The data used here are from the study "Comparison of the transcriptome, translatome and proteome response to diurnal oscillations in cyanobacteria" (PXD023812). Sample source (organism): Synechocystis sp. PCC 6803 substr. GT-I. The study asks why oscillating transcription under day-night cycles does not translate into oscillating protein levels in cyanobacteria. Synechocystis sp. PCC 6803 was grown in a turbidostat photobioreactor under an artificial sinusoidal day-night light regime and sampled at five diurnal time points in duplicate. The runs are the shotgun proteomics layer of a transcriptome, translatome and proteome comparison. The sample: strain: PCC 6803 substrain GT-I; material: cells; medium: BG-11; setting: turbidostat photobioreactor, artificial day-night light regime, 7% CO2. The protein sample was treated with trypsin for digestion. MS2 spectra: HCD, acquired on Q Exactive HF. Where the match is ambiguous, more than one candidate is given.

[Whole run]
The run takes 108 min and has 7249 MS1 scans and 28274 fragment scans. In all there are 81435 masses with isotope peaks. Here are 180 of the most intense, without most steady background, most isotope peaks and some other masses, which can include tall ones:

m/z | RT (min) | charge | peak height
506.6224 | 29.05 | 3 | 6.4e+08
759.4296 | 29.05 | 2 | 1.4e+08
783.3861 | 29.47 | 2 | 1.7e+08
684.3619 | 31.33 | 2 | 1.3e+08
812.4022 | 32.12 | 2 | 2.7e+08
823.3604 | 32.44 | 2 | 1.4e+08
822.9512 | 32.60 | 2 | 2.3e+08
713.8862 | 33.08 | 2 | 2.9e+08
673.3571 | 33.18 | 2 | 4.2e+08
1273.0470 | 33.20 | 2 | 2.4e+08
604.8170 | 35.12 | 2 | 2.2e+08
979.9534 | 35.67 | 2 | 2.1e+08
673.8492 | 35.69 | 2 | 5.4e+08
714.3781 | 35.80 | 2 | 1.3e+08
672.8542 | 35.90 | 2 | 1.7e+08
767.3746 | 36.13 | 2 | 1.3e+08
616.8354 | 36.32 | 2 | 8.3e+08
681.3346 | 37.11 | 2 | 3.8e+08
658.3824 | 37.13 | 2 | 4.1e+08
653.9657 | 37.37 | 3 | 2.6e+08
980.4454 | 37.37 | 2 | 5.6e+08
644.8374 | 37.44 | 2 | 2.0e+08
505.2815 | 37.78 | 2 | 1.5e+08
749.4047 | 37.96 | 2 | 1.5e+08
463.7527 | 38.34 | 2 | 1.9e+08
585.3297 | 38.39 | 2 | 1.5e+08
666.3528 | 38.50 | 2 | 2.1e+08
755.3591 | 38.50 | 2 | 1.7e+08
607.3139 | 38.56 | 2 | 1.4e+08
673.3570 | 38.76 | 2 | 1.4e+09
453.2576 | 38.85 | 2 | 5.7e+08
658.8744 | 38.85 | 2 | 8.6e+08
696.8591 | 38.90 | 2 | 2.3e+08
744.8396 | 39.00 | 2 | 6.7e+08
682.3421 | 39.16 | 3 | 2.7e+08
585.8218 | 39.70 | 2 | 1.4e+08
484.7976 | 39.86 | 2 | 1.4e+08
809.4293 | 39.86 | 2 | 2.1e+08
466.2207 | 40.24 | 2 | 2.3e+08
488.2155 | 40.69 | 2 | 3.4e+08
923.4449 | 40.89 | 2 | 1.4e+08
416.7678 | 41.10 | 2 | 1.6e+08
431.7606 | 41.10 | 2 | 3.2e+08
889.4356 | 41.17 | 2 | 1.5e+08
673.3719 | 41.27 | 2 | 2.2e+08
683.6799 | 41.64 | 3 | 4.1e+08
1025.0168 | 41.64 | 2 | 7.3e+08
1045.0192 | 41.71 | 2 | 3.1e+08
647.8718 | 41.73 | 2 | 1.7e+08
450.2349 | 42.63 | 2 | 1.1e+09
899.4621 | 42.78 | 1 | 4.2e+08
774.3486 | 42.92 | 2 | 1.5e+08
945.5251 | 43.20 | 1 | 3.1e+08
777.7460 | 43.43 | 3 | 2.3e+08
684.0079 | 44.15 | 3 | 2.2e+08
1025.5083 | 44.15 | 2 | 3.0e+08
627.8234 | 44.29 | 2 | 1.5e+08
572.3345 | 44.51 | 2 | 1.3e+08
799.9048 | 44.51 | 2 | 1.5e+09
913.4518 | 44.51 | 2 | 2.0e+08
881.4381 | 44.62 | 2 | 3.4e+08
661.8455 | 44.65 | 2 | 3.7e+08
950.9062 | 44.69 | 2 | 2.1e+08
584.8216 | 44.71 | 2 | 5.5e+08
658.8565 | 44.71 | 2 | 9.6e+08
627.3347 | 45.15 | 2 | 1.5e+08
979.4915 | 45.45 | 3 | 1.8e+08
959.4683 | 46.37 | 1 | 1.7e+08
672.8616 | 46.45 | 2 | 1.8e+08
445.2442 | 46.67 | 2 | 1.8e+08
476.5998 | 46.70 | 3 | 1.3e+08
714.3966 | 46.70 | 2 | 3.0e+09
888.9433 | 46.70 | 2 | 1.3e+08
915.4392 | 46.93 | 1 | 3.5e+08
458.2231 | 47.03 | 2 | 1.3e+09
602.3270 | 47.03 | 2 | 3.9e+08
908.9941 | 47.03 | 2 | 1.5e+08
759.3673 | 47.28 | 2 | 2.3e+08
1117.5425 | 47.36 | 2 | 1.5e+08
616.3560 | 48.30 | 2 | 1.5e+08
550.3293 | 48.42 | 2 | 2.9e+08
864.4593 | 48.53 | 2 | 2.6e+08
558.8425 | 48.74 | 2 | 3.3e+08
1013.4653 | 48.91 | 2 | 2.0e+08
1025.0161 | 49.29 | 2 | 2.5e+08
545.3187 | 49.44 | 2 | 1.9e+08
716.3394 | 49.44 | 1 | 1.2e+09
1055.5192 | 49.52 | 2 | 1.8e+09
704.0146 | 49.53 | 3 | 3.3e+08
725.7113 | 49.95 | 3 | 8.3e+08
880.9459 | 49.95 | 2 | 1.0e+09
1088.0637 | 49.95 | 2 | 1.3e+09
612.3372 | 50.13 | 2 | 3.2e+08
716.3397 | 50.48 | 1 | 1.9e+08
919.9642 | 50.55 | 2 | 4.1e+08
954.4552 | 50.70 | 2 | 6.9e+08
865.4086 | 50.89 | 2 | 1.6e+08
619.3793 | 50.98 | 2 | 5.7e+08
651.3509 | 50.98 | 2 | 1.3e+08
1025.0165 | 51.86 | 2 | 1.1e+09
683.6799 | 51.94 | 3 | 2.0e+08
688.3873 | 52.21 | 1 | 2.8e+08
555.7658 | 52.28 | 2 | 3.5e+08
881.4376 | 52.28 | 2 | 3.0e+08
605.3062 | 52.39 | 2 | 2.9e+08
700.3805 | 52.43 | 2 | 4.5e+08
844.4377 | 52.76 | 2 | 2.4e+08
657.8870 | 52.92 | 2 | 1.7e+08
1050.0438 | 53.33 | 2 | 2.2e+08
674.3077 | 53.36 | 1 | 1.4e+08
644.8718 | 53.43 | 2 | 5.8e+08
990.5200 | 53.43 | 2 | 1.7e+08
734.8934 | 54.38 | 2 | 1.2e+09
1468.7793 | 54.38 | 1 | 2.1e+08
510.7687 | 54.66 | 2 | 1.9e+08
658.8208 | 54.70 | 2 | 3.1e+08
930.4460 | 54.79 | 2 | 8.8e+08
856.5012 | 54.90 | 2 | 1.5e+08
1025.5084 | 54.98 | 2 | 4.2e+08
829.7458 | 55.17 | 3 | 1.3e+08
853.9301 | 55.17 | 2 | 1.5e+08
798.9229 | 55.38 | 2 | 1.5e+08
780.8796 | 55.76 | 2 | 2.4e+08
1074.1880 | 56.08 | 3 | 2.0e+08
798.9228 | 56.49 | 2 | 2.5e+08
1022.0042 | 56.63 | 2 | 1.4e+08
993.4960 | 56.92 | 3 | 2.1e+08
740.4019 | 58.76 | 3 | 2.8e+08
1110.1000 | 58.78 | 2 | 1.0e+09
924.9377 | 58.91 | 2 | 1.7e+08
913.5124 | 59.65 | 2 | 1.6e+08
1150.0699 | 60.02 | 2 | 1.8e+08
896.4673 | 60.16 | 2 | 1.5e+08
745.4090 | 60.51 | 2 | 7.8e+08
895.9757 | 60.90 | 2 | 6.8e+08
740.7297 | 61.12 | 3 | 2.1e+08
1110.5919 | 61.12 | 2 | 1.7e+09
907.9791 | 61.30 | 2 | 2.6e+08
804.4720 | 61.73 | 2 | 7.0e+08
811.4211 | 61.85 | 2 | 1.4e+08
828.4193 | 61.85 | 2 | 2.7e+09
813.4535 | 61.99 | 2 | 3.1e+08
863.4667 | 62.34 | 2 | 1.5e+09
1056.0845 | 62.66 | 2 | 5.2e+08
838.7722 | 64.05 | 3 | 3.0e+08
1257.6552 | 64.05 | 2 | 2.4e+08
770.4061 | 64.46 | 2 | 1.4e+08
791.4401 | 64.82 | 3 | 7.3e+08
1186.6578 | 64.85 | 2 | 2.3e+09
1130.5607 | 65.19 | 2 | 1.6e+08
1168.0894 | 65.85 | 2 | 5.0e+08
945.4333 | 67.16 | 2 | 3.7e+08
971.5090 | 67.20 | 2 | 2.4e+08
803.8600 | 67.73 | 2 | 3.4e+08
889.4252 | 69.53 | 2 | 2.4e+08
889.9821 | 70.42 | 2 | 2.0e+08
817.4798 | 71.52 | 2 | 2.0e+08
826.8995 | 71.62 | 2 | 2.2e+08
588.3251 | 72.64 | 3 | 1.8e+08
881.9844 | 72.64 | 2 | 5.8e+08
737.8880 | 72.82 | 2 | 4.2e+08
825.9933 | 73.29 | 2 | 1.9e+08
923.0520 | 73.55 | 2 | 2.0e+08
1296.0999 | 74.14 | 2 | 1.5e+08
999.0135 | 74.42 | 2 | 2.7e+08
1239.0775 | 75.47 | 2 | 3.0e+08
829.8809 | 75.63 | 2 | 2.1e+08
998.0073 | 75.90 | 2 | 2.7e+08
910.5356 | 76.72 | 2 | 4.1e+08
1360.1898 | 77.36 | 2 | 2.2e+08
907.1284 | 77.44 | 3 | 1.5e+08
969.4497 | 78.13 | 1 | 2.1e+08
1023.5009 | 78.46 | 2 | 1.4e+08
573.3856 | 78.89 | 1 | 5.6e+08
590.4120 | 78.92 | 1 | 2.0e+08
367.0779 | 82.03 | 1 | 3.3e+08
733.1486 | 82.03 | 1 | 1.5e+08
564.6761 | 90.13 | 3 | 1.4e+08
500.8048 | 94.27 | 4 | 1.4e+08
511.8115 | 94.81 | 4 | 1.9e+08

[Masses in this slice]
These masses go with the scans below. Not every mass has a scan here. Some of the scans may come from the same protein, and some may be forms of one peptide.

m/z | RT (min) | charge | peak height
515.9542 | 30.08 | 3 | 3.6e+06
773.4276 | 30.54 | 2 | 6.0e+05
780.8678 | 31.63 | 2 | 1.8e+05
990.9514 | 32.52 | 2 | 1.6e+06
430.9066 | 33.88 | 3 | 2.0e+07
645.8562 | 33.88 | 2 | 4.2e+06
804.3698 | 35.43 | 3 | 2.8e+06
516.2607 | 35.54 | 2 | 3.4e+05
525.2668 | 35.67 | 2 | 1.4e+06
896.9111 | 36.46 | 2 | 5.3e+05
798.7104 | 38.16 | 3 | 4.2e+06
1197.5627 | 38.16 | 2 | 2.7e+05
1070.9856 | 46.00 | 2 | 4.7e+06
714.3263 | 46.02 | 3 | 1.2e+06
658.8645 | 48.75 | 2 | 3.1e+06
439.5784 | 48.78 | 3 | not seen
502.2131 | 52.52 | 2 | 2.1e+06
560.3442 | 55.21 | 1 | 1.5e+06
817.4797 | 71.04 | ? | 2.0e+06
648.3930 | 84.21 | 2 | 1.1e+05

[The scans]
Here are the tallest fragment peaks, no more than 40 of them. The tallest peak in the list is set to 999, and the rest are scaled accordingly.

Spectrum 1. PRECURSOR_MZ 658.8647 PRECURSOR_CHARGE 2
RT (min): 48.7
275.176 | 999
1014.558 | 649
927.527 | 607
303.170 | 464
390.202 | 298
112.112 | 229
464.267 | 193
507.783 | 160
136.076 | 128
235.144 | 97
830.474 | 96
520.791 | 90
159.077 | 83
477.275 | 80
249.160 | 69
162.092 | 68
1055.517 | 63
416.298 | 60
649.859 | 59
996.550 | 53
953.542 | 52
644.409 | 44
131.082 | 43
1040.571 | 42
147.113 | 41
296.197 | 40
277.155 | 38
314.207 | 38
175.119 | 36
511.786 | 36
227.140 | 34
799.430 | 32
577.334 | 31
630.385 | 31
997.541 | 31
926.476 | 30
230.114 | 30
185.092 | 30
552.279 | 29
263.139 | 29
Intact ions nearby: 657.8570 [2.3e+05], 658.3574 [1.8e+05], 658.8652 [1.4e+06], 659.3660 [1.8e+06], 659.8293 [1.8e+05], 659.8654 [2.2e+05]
Explained peaks: none
Ranked matches: no peptide assigned

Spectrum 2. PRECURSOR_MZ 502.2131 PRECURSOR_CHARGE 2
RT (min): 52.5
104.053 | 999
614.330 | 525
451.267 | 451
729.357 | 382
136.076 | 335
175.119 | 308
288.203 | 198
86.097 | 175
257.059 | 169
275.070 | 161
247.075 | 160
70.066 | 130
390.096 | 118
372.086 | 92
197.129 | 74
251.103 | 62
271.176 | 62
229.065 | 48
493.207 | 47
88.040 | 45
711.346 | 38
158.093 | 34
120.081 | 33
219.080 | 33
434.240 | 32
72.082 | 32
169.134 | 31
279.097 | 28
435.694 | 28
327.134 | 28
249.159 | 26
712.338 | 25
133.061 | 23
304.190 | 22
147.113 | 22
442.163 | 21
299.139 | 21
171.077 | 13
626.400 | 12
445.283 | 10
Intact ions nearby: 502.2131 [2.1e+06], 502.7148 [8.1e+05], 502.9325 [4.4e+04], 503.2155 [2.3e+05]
Explained peaks:
y(1): 175.119
y(2): 288.203
y(3): 451.267
y(4): 614.330
y(5): 729.357
b(2): 275.070
b(3): 390.096
y(1)-NH3: 158.093
y(2)-NH3: 271.176
y(3)-NH3: 434.240
y(5)-H2O: 711.346
y(5)-NH3: 712.338
b(2)-H2O: 257.059
b(3)-H2O: 372.086
a(2): 247.075
p-H2O^2: 493.207
int DY-CO: 251.103
int DY: 279.097
int YY-CO: 299.139
int YY: 327.134
int DYY: 442.163
L/I immonium: 86.097
D immonium: 88.040
M immonium: 104.053
Y immonium: 136.076
Ranked matches:
- (fo)-DMDYYLR - medium, 70%
- another sequence or form - very low, 30%

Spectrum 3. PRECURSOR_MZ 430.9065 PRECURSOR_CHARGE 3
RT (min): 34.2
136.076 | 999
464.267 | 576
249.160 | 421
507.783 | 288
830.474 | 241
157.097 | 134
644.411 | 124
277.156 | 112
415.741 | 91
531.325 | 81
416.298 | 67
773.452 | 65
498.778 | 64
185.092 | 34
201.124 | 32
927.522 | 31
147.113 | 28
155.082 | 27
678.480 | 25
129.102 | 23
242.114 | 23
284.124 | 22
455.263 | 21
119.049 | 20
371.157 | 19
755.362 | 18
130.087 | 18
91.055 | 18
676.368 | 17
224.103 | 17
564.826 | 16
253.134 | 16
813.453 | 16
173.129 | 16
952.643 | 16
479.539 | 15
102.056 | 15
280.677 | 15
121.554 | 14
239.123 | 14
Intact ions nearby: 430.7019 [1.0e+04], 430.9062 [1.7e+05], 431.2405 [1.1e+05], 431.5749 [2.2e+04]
Explained peaks:
y(1): 147.113
y(3): 416.298
y(4): 531.325
y(5): 644.411
y(6): 773.452
y(7): 830.474
y(7)^2: 415.741
y(8): 927.522
y(8)^2: 464.267
y(9)^2: 507.783
b(2): 277.156
y(1)-H2O: 129.102
y(1)-NH3: 130.087
y(7)-NH3: 813.453
y(8)-H2O^2: 455.263
y(9)-H2O^2: 498.778
a(2): 249.160
int PG: 155.082
int SP-CO: 157.097
int LS-CO: 173.129
int SP: 185.092
int LS: 201.124
int SPG-H2O: 224.103
int SPG: 242.114
int PGE: 284.124
int SPGE: 371.157
E immonium: 102.056
Y immonium: 136.076
Ranked matches:
- YLSPGELDRIK - high, 99%

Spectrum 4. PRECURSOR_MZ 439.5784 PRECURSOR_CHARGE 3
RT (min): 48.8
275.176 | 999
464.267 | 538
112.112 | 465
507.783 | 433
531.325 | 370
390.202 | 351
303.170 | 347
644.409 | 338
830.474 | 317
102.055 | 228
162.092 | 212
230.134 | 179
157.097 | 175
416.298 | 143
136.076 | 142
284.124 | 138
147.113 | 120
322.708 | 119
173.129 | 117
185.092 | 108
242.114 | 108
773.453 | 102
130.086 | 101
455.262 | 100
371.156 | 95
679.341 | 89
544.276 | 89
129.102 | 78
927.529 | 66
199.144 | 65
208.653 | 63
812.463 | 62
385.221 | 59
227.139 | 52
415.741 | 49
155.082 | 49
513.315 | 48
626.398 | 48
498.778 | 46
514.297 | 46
Compared with scan 3, this peptide measures about 26.02 Da heavier. Shared peaks include that scan's y(4), y(5), y(6), y(7), y(7)^2, y(8), y(8)^2 and y(9)^2. Moved by the same mass: that scan's b(2) to 303.170.
Explained peaks:
y(1): 147.113
y(3): 416.298
y(3)^2: 208.653
y(4): 531.325
y(5): 644.409
y(5)^2: 322.708
y(6): 773.453
y(7): 830.474
y(7)^2: 415.741
y(8): 927.529
y(8)^2: 464.267
y(9)^2: 507.783
b(2): 303.170
b(3): 390.202
b(5): 544.276
y(1)-H2O: 129.102
y(1)-NH3: 130.086
y(4)-H2O: 513.315
y(4)-NH3: 514.297
y(5)-H2O: 626.398
y(7)-H2O: 812.463
y(8)-H2O^2: 455.262
y(9)-H2O^2: 498.778
a(1): 162.092
a(2): 275.176
int PG: 155.082
int SP-CO: 157.097
int SP: 185.092
int SPG: 242.114
int PGE: 284.124
int SPGE: 371.156
int LDR: 385.221
E immonium: 102.055
Y immonium: 136.076
Ranked matches:
- (+26)-YLSPGELDRIK - fairly high, 90%

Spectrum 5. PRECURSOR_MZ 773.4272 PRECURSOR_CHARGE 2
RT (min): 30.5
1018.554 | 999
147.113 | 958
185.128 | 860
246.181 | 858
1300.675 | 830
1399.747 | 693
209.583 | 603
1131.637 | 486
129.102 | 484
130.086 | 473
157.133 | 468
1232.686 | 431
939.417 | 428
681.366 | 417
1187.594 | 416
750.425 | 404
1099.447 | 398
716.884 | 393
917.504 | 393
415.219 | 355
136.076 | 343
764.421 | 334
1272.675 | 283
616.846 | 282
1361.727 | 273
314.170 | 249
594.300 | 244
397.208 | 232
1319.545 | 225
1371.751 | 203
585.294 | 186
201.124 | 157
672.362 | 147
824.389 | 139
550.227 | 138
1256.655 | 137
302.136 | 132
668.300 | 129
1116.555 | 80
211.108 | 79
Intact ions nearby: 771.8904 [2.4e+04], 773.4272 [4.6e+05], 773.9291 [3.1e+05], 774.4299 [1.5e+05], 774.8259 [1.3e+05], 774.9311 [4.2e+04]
Explained peaks:
y(1): 147.113
y(2): 246.181
y(8): 917.504
y(9): 1018.554
y(10): 1131.637
y(11): 1232.686
y(11)^2: 616.846
y(12): 1361.727
y(12)^2: 681.366
y(13)^2: 716.884
b(2): 185.128
b(3): 314.170
b(4): 415.219
b(11): 1187.594
b(11)^2: 594.300
b(12): 1300.675
b(13): 1399.747
y(1)-H2O: 129.102
y(1)-NH3: 130.086
y(12)-H2O^2: 672.362
b(4)-H2O: 397.208
b(11)-H2O^2: 585.294
a(2): 157.133
a(12): 1272.675
a(13): 1371.751
p-H2O^2: 764.421
int AET: 302.136
Ranked matches:
- IAETLTGS(fo)RETIVK - low, 50%
- IAETLTGSRET(fo)IVK - very low, 35%
- another sequence or form - very low, 15%
The fragments leave the site open.

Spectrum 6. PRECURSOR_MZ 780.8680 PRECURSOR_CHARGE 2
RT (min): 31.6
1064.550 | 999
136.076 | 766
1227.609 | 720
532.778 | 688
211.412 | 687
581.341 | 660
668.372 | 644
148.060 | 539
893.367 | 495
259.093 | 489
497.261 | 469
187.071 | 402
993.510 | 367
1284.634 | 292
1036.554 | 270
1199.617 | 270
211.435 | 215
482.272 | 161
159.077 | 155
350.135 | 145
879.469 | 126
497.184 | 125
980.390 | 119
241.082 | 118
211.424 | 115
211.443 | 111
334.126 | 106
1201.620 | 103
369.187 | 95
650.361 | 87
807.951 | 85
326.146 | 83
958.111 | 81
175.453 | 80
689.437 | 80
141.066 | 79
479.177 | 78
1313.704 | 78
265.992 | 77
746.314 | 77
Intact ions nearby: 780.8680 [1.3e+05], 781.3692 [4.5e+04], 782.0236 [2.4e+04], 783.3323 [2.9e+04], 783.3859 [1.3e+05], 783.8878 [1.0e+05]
Explained peaks:
y(1): 148.060
y(3): 334.126
y(4): 497.184
y(9): 893.367
y(10): 980.390
b(3): 369.187
b(4): 482.272
b(5): 581.341
b(6): 668.372
b(9): 879.469
b(10): 993.510
b(10)^2: 497.261
b(11): 1064.550
b(11)^2: 532.778
b(12): 1227.609
b(13): 1284.634
y(2)-H2O: 259.093
y(4)-H2O: 479.177
b(6)-H2O: 650.361
a(11): 1036.554
a(12): 1199.617
int GE-CO: 159.077
int GE: 187.071
int PGGN: 326.146
int YGE: 350.135
Y immonium: 136.076
Ranked matches:
- RPDIVSPGGNAYGEE - high, 99%

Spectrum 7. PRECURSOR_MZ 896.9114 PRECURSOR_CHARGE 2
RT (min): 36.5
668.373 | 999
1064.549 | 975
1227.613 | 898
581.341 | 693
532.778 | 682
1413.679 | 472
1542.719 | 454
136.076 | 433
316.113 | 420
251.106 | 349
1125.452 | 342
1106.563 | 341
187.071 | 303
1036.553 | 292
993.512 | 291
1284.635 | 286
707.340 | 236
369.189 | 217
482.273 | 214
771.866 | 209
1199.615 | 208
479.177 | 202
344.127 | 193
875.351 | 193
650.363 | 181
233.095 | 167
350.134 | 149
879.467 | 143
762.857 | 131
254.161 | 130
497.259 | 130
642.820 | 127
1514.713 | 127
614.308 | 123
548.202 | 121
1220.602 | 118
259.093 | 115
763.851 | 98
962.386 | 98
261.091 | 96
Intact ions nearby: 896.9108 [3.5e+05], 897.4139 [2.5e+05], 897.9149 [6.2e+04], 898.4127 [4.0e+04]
Relative to scan 6, this peptide measures about 232.09 Da heavier. The peaks in common include that scan's b(6), b(9), b(10), b(10)^2, b(11), b(11)^2, b(12) and b(13). Shifted by that mass: that scan's y(9) to 1125.452 (y(11) here).
Explained peaks:
y(2): 251.106
y(11): 1125.452
b(2): 254.161
b(3): 369.189
b(4): 482.273
b(5): 581.341
b(6): 668.373
b(9): 879.467
b(10): 993.512
b(10)^2: 497.259
b(11): 1064.549
b(11)^2: 532.778
b(12): 1227.613
b(12)^2: 614.308
b(13): 1284.635
b(13)^2: 642.820
b(14): 1413.679
b(14)^2: 707.340
b(15): 1542.719
b(15)^2: 771.866
y(2)-H2O: 233.095
y(5)-H2O: 548.202
b(6)-H2O: 650.363
b(15)-H2O^2: 762.857
a(11): 1036.553
a(12): 1199.615
int GE: 187.071
int EE: 259.093
int EM: 261.091
int GEE: 316.113
int YGE: 350.134
int YGEE: 479.177
Y immonium: 136.076
Ranked matches:
- RPDIVSPGGNAYGEEMT - high, 99%

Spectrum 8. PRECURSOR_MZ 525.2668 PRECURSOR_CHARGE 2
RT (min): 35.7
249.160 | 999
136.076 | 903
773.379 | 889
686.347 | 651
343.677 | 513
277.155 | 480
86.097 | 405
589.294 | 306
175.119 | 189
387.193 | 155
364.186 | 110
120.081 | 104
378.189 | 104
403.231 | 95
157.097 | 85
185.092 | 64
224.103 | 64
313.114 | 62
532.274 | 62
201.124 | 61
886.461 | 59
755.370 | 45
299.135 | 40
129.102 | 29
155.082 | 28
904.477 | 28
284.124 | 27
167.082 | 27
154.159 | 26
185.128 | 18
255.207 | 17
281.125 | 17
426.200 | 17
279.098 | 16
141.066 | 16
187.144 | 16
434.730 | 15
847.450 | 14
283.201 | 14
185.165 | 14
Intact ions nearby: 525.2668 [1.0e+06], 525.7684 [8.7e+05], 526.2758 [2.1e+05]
Against scan 3, this peptide measures about 241.18 Da lighter. Shared peaks include scan 3's b(2). Moved by the same mass: scan 3's y(3) to 175.119 (y(1) here), y(5) to 403.231 (y(3) here), y(6) to 532.274 (y(4) here), y(7) to 589.294 (y(5) here), y(8) to 686.347 (y(6) here).
Explained peaks:
y(1): 175.119
y(3): 403.231
y(4): 532.274
y(5): 589.294
y(6): 686.347
y(6)^2: 343.677
y(7): 773.379
y(7)^2: 387.193
y(8): 886.461
b(2): 277.155
b(3): 364.186
y(7)-H2O: 755.370
y(7)-H2O^2: 378.189
y(8)-H2O^2: 434.730
a(2): 249.160
int PG: 155.082
int SP-CO: 157.097
int SP-H2O: 167.082
int SP: 185.092
int LS: 201.124
int PGE: 284.124
L/I immonium: 86.097
Y immonium: 136.076
Ranked matches:
- YLSPGELDR - high, 99%

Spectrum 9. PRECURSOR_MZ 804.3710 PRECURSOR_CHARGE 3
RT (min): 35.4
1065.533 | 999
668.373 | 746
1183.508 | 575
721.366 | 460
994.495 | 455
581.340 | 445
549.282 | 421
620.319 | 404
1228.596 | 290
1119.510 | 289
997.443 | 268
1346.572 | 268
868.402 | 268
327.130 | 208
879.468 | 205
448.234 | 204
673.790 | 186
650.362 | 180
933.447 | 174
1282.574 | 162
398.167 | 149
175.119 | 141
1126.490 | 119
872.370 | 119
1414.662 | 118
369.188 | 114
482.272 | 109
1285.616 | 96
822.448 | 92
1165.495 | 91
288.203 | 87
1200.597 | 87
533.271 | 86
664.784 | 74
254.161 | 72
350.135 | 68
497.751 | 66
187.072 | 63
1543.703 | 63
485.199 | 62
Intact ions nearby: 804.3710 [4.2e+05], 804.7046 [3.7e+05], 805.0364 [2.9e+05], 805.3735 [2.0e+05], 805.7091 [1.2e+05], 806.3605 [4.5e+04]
Compared with scan 7, this peptide measures about 618.28 Da heavier. Recurring here: that scan's b(2), b(3), b(4), b(5), b(6) and b(9).
Explained peaks:
y(1): 175.119
y(2): 288.203
y(3): 448.234
y(4): 549.282
y(5): 620.319
y(6): 721.366
y(7): 868.402
y(8): 997.443
y(9): 1126.490
y(10): 1183.508
y(11): 1346.572
y(11)^2: 673.790
y(16)^2: 872.370
b(2): 254.161
b(3): 369.188
b(4): 482.272
b(5): 581.340
b(6): 668.373
b(8): 822.448
b(9): 879.468
b(10): 994.495
b(10)^2: 497.751
b(11): 1065.533
b(11)^2: 533.271
b(12): 1228.596
b(13): 1285.616
b(14): 1414.662
b(15): 1543.703
y(8)-CH4SO: 933.447
y(10)-CH4SO: 1119.510
y(10)-H2O: 1165.495
y(11)-CH4SO: 1282.574
y(11)-H2O^2: 664.784
b(6)-H2O: 650.362
a(12): 1200.597
int N(deam)A: 187.072
int PGGN(deam): 327.130
int N(deam)AY: 350.135
int PGGN(deam)A: 398.167
Ranked matches:
- RPDIVSPGGN(deam)AYGEEM(ox)TATC(cam)LR - high, 99%

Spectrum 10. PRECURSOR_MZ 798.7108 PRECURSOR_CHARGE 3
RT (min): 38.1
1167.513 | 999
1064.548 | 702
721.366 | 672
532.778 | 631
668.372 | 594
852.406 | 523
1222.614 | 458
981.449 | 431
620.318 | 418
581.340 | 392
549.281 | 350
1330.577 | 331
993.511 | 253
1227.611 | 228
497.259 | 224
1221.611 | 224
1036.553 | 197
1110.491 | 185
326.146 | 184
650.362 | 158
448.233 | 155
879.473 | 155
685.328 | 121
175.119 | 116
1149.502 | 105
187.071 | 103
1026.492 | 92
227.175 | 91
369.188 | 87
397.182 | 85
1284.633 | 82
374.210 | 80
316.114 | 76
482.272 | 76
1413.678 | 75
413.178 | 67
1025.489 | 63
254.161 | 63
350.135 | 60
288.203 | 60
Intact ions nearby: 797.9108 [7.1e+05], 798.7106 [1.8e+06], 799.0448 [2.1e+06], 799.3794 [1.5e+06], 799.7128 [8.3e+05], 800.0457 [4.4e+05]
Relative to scan 7, this peptide measures about 601.30 Da heavier. Recurring here: scan 7's b(9), b(10), b(10)^2, b(11), b(11)^2, b(12), b(13) and b(14). Shifted by that mass: scan 7's y(2) to 852.406 (y(7) here).
Explained peaks:
y(1): 175.119
y(2): 288.203
y(3): 448.233
y(4): 549.281
y(5): 620.318
y(6): 721.366
y(7): 852.406
y(8): 981.449
y(9): 1110.491
y(10): 1167.513
y(11): 1330.577
b(2): 254.161
b(3): 369.188
b(4): 482.272
b(5): 581.340
b(6): 668.372
b(9): 879.473
b(10): 993.511
b(10)^2: 497.259
b(11): 1064.548
b(11)^2: 532.778
b(12): 1227.611
b(13): 1284.633
b(14): 1413.678
y(10)-H2O: 1149.502
b(6)-H2O: 650.362
b(7)-H2O^2: 374.210
a(11): 1036.553
int GE: 187.071
int GEE: 316.114
int PGGN: 326.146
int YGE: 350.135
int PGGNA: 397.182
Ranked matches:
- RPDIVSPGGNAYGEEMTATC(cam)LR - high, 99%

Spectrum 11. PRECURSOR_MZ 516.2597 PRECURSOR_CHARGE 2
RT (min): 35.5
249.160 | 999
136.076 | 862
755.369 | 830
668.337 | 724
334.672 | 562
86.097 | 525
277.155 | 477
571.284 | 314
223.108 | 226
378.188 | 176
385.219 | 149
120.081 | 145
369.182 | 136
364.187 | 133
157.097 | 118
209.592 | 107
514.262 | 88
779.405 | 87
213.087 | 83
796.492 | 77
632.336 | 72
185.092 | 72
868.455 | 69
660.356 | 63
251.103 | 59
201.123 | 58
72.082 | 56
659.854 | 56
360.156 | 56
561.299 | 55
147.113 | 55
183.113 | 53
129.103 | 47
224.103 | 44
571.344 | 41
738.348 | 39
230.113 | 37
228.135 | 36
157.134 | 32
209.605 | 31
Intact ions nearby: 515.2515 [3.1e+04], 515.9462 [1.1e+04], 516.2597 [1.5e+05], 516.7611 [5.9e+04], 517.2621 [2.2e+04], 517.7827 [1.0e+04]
Against scan 8, the neutral mass is about 18.01 Da lighter. Recurring here: that scan's b(2) and b(3). Moved by the same mass, divided by the ion's charge: that scan's y(3) to 385.219, y(4) to 514.262, y(5) to 571.284, y(6) to 668.337, y(6)^2 to 334.672.
Explained peaks:
y(3): 385.219
y(4): 514.262
y(5): 571.284
y(6): 668.337
y(6)^2: 334.672
y(7): 755.369
y(7)^2: 378.188
y(8): 868.455
b(2): 277.155
b(3): 364.187
y(7)-NH3: 738.348
y(7)-H2O^2: 369.182
a(2): 249.160
int SP-CO: 157.097
int LS-H2O: 183.113
int SP: 185.092
int LS: 201.123
L/I immonium: 86.097
Y immonium: 136.076
Ranked matches:
- YLSPGELD(-h2o)R - fairly high, 85%
- another sequence or form - very low, 15%

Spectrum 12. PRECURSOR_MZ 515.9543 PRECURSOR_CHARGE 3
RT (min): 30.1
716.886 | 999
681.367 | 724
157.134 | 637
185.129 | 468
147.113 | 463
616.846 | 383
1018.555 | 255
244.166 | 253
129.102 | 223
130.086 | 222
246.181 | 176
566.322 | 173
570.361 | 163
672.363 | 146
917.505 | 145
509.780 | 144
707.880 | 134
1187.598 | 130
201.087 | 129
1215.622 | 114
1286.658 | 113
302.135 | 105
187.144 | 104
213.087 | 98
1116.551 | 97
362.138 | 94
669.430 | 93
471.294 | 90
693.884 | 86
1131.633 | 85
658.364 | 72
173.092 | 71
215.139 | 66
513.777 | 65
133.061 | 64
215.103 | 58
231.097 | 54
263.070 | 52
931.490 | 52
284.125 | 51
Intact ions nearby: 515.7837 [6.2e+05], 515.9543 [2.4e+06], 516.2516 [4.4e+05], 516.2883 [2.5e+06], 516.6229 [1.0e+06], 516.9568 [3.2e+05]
Explained peaks:
y(1): 147.113
y(2): 246.181
y(8): 917.505
y(9): 1018.555
y(9)^2: 509.780
y(10): 1131.633
y(10)^2: 566.322
y(11)^2: 616.846
y(12)^2: 681.367
y(13)^2: 716.886
b(2): 185.129
b(11): 1187.598
y(1)-H2O: 129.102
y(1)-NH3: 130.086
y(12)-H2O^2: 672.363
y(13)-H2O^2: 707.880
a(2): 157.134
int AE-CO: 173.092
int TL-CO: 187.144
int AE: 201.087
int ET-H2O: 213.087
int TL: 215.139
int ET: 231.097
int AET-H2O: 284.125
int AET: 302.135
Ranked matches:
- IAETLTGS(fo)RETIVK - low, 50%
- IAETLTGSRET(fo)IVK - very low, 35%
- another sequence or form - very low, 15%
The fragments leave the site open.

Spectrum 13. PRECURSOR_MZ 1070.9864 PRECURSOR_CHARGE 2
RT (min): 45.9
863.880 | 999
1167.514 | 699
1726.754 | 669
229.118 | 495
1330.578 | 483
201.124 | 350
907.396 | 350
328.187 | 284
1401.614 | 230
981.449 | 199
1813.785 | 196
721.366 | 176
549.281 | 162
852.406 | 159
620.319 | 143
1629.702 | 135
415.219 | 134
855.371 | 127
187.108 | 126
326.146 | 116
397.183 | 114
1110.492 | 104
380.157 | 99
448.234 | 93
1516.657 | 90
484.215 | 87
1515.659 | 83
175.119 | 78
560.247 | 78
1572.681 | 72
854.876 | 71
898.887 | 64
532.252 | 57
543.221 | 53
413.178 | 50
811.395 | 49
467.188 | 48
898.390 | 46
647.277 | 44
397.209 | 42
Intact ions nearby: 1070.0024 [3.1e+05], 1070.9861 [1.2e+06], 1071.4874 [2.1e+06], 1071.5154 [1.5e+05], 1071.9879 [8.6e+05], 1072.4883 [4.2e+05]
Against scan 10, this peptide measures about 253.15 Da lighter. Recurring here: scan 10's y(4), y(5), y(6), y(7), y(8), y(9), y(10) and y(11). Moved by the same mass: scan 10's b(4) to 229.118 (b(2) here), b(5) to 328.187 (b(3) here), b(6) to 415.219 (b(4) here), b(11) to 811.395 (b(9) here).
Explained peaks:
y(1): 175.119
y(3): 448.234
y(4): 549.281
y(5): 620.319
y(6): 721.366
y(7): 852.406
y(8): 981.449
y(9): 1110.492
y(10): 1167.514
y(11): 1330.578
y(12): 1401.614
y(13): 1515.659
y(14): 1572.681
y(15): 1629.702
y(16): 1726.754
y(16)^2: 863.880
y(17): 1813.785
y(17)^2: 907.396
b(2): 229.118
b(3): 328.187
b(4): 415.219
b(9): 811.395
y(4)-NH3: 532.252
y(16)-H2O^2: 854.876
y(16)-NH3^2: 855.371
y(17)-H2O^2: 898.390
y(17)-NH3^2: 898.887
b(4)-H2O: 397.209
a(2): 201.124
int VS: 187.108
int PGGN: 326.146
int PGGNA: 397.183
int PGGNAY: 560.247
y(13) isotope: 1516.657
Ranked matches:
- DIVSPGGNAYGEEMTATC(cam)LR - high, 99%

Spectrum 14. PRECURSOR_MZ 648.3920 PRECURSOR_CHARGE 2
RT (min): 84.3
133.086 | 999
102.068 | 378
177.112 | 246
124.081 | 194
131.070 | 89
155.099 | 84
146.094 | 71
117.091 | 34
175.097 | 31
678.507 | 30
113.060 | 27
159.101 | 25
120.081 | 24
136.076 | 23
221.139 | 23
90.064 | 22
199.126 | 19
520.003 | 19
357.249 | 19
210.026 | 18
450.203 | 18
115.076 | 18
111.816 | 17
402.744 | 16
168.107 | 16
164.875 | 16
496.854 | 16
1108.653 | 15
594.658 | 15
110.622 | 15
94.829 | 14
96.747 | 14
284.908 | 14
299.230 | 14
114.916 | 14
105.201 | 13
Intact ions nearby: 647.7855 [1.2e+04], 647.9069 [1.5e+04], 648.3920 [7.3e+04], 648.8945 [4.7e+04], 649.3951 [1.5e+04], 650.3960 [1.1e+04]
Explained peaks: none
Ranked matches: unknown

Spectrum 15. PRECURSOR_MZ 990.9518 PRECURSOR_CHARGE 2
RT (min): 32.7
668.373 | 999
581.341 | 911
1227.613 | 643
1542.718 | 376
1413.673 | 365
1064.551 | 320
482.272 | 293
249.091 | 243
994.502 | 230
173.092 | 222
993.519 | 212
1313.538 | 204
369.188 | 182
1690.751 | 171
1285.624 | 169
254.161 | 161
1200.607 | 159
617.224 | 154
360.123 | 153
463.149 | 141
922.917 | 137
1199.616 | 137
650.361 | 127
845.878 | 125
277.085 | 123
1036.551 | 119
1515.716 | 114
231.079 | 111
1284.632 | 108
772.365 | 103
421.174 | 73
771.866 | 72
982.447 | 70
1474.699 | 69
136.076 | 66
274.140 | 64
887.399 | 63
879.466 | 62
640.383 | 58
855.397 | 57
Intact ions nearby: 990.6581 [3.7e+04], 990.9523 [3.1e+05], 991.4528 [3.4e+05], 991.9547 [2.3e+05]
Relative to scan 7, this peptide measures about 188.08 Da heavier. Shared peaks include that scan's b(9), b(10), b(11), b(12), b(13), b(14), b(15) and b(15)^2. Shifted by that mass: scan 7's y(11) to 1313.538 (y(13) here).
Explained peaks:
y(13): 1313.538
b(2): 254.161
b(3): 369.188
b(4): 482.272
b(5): 581.341
b(6): 668.373
b(9): 879.466
b(10): 993.519
b(11): 1064.551
b(12): 1227.613
b(13): 1284.632
b(14): 1413.673
b(15): 1542.718
b(15)^2: 771.866
y(2)-H2O: 173.092
y(3)-H2O: 274.140
y(4)-H2O: 421.174
b(6)-H2O: 650.361
b(17)-NH3^2: 887.399
b(18)-NH3^2: 922.917
a(11): 1036.551
a(12): 1199.616
p-NH3^2: 982.447
int M(ox)T-H2O: 231.079
int M(ox)T: 249.091
int EM(ox): 277.085
int GEEM(ox): 463.149
Y immonium: 136.076
b(15)^2 isotope: 772.365
Ranked matches:
- RPDIVSPGGNAYGEEM(ox)TAT - high, 99%

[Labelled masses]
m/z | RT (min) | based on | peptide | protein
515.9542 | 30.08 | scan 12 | IAETLTGS(fo)RETIVK (site uncertain) | apcA
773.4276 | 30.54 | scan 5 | IAETLTGS(fo)RETIVK (site uncertain) | apcA
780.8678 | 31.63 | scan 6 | RPDIVSPGGNAYGEE | apcA
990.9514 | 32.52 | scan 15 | RPDIVSPGGNAYGEEM(ox)TAT | apcA
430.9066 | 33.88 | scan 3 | YLSPGELDRIK | apcA
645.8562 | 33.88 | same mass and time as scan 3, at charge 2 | YLSPGELDRIK | apcA
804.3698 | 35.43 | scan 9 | RPDIVSPGGN(deam)AYGEEM(ox)TATC(cam)LR | apcA
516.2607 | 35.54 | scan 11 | YLSPGELD(-h2o)R | apcA
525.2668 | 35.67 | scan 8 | YLSPGELDR | apcA
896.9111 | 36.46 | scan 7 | RPDIVSPGGNAYGEEMT | apcA
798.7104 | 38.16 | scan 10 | RPDIVSPGGNAYGEEMTATC(cam)LR | apcA
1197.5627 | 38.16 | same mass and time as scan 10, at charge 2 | RPDIVSPGGNAYGEEMTATC(cam)LR | apcA
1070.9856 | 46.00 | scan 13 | DIVSPGGNAYGEEMTATC(cam)LR | apcA
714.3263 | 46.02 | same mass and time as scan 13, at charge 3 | DIVSPGGNAYGEEMTATC(cam)LR | apcA
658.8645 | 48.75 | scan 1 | unassigned | -
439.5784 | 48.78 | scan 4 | (+26)-YLSPGELDRIK | apcA
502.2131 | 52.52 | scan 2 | (fo)-DMDYYLR (uncertain) | apcA (or a close relative), if the peptide is right
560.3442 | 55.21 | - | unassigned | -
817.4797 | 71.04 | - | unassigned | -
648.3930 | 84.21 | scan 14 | unassigned | -

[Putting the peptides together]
- Scans 3, 4, 5, 6, 7, 8, 9, 10, 11, 12, 13 and 15: 8 peptides of Allophycocyanin alpha chain (apcA, Q01951). These scans cover residues 17-27, 39-52 and 62-83 of its 161 residues. Scan 2 may belong here too.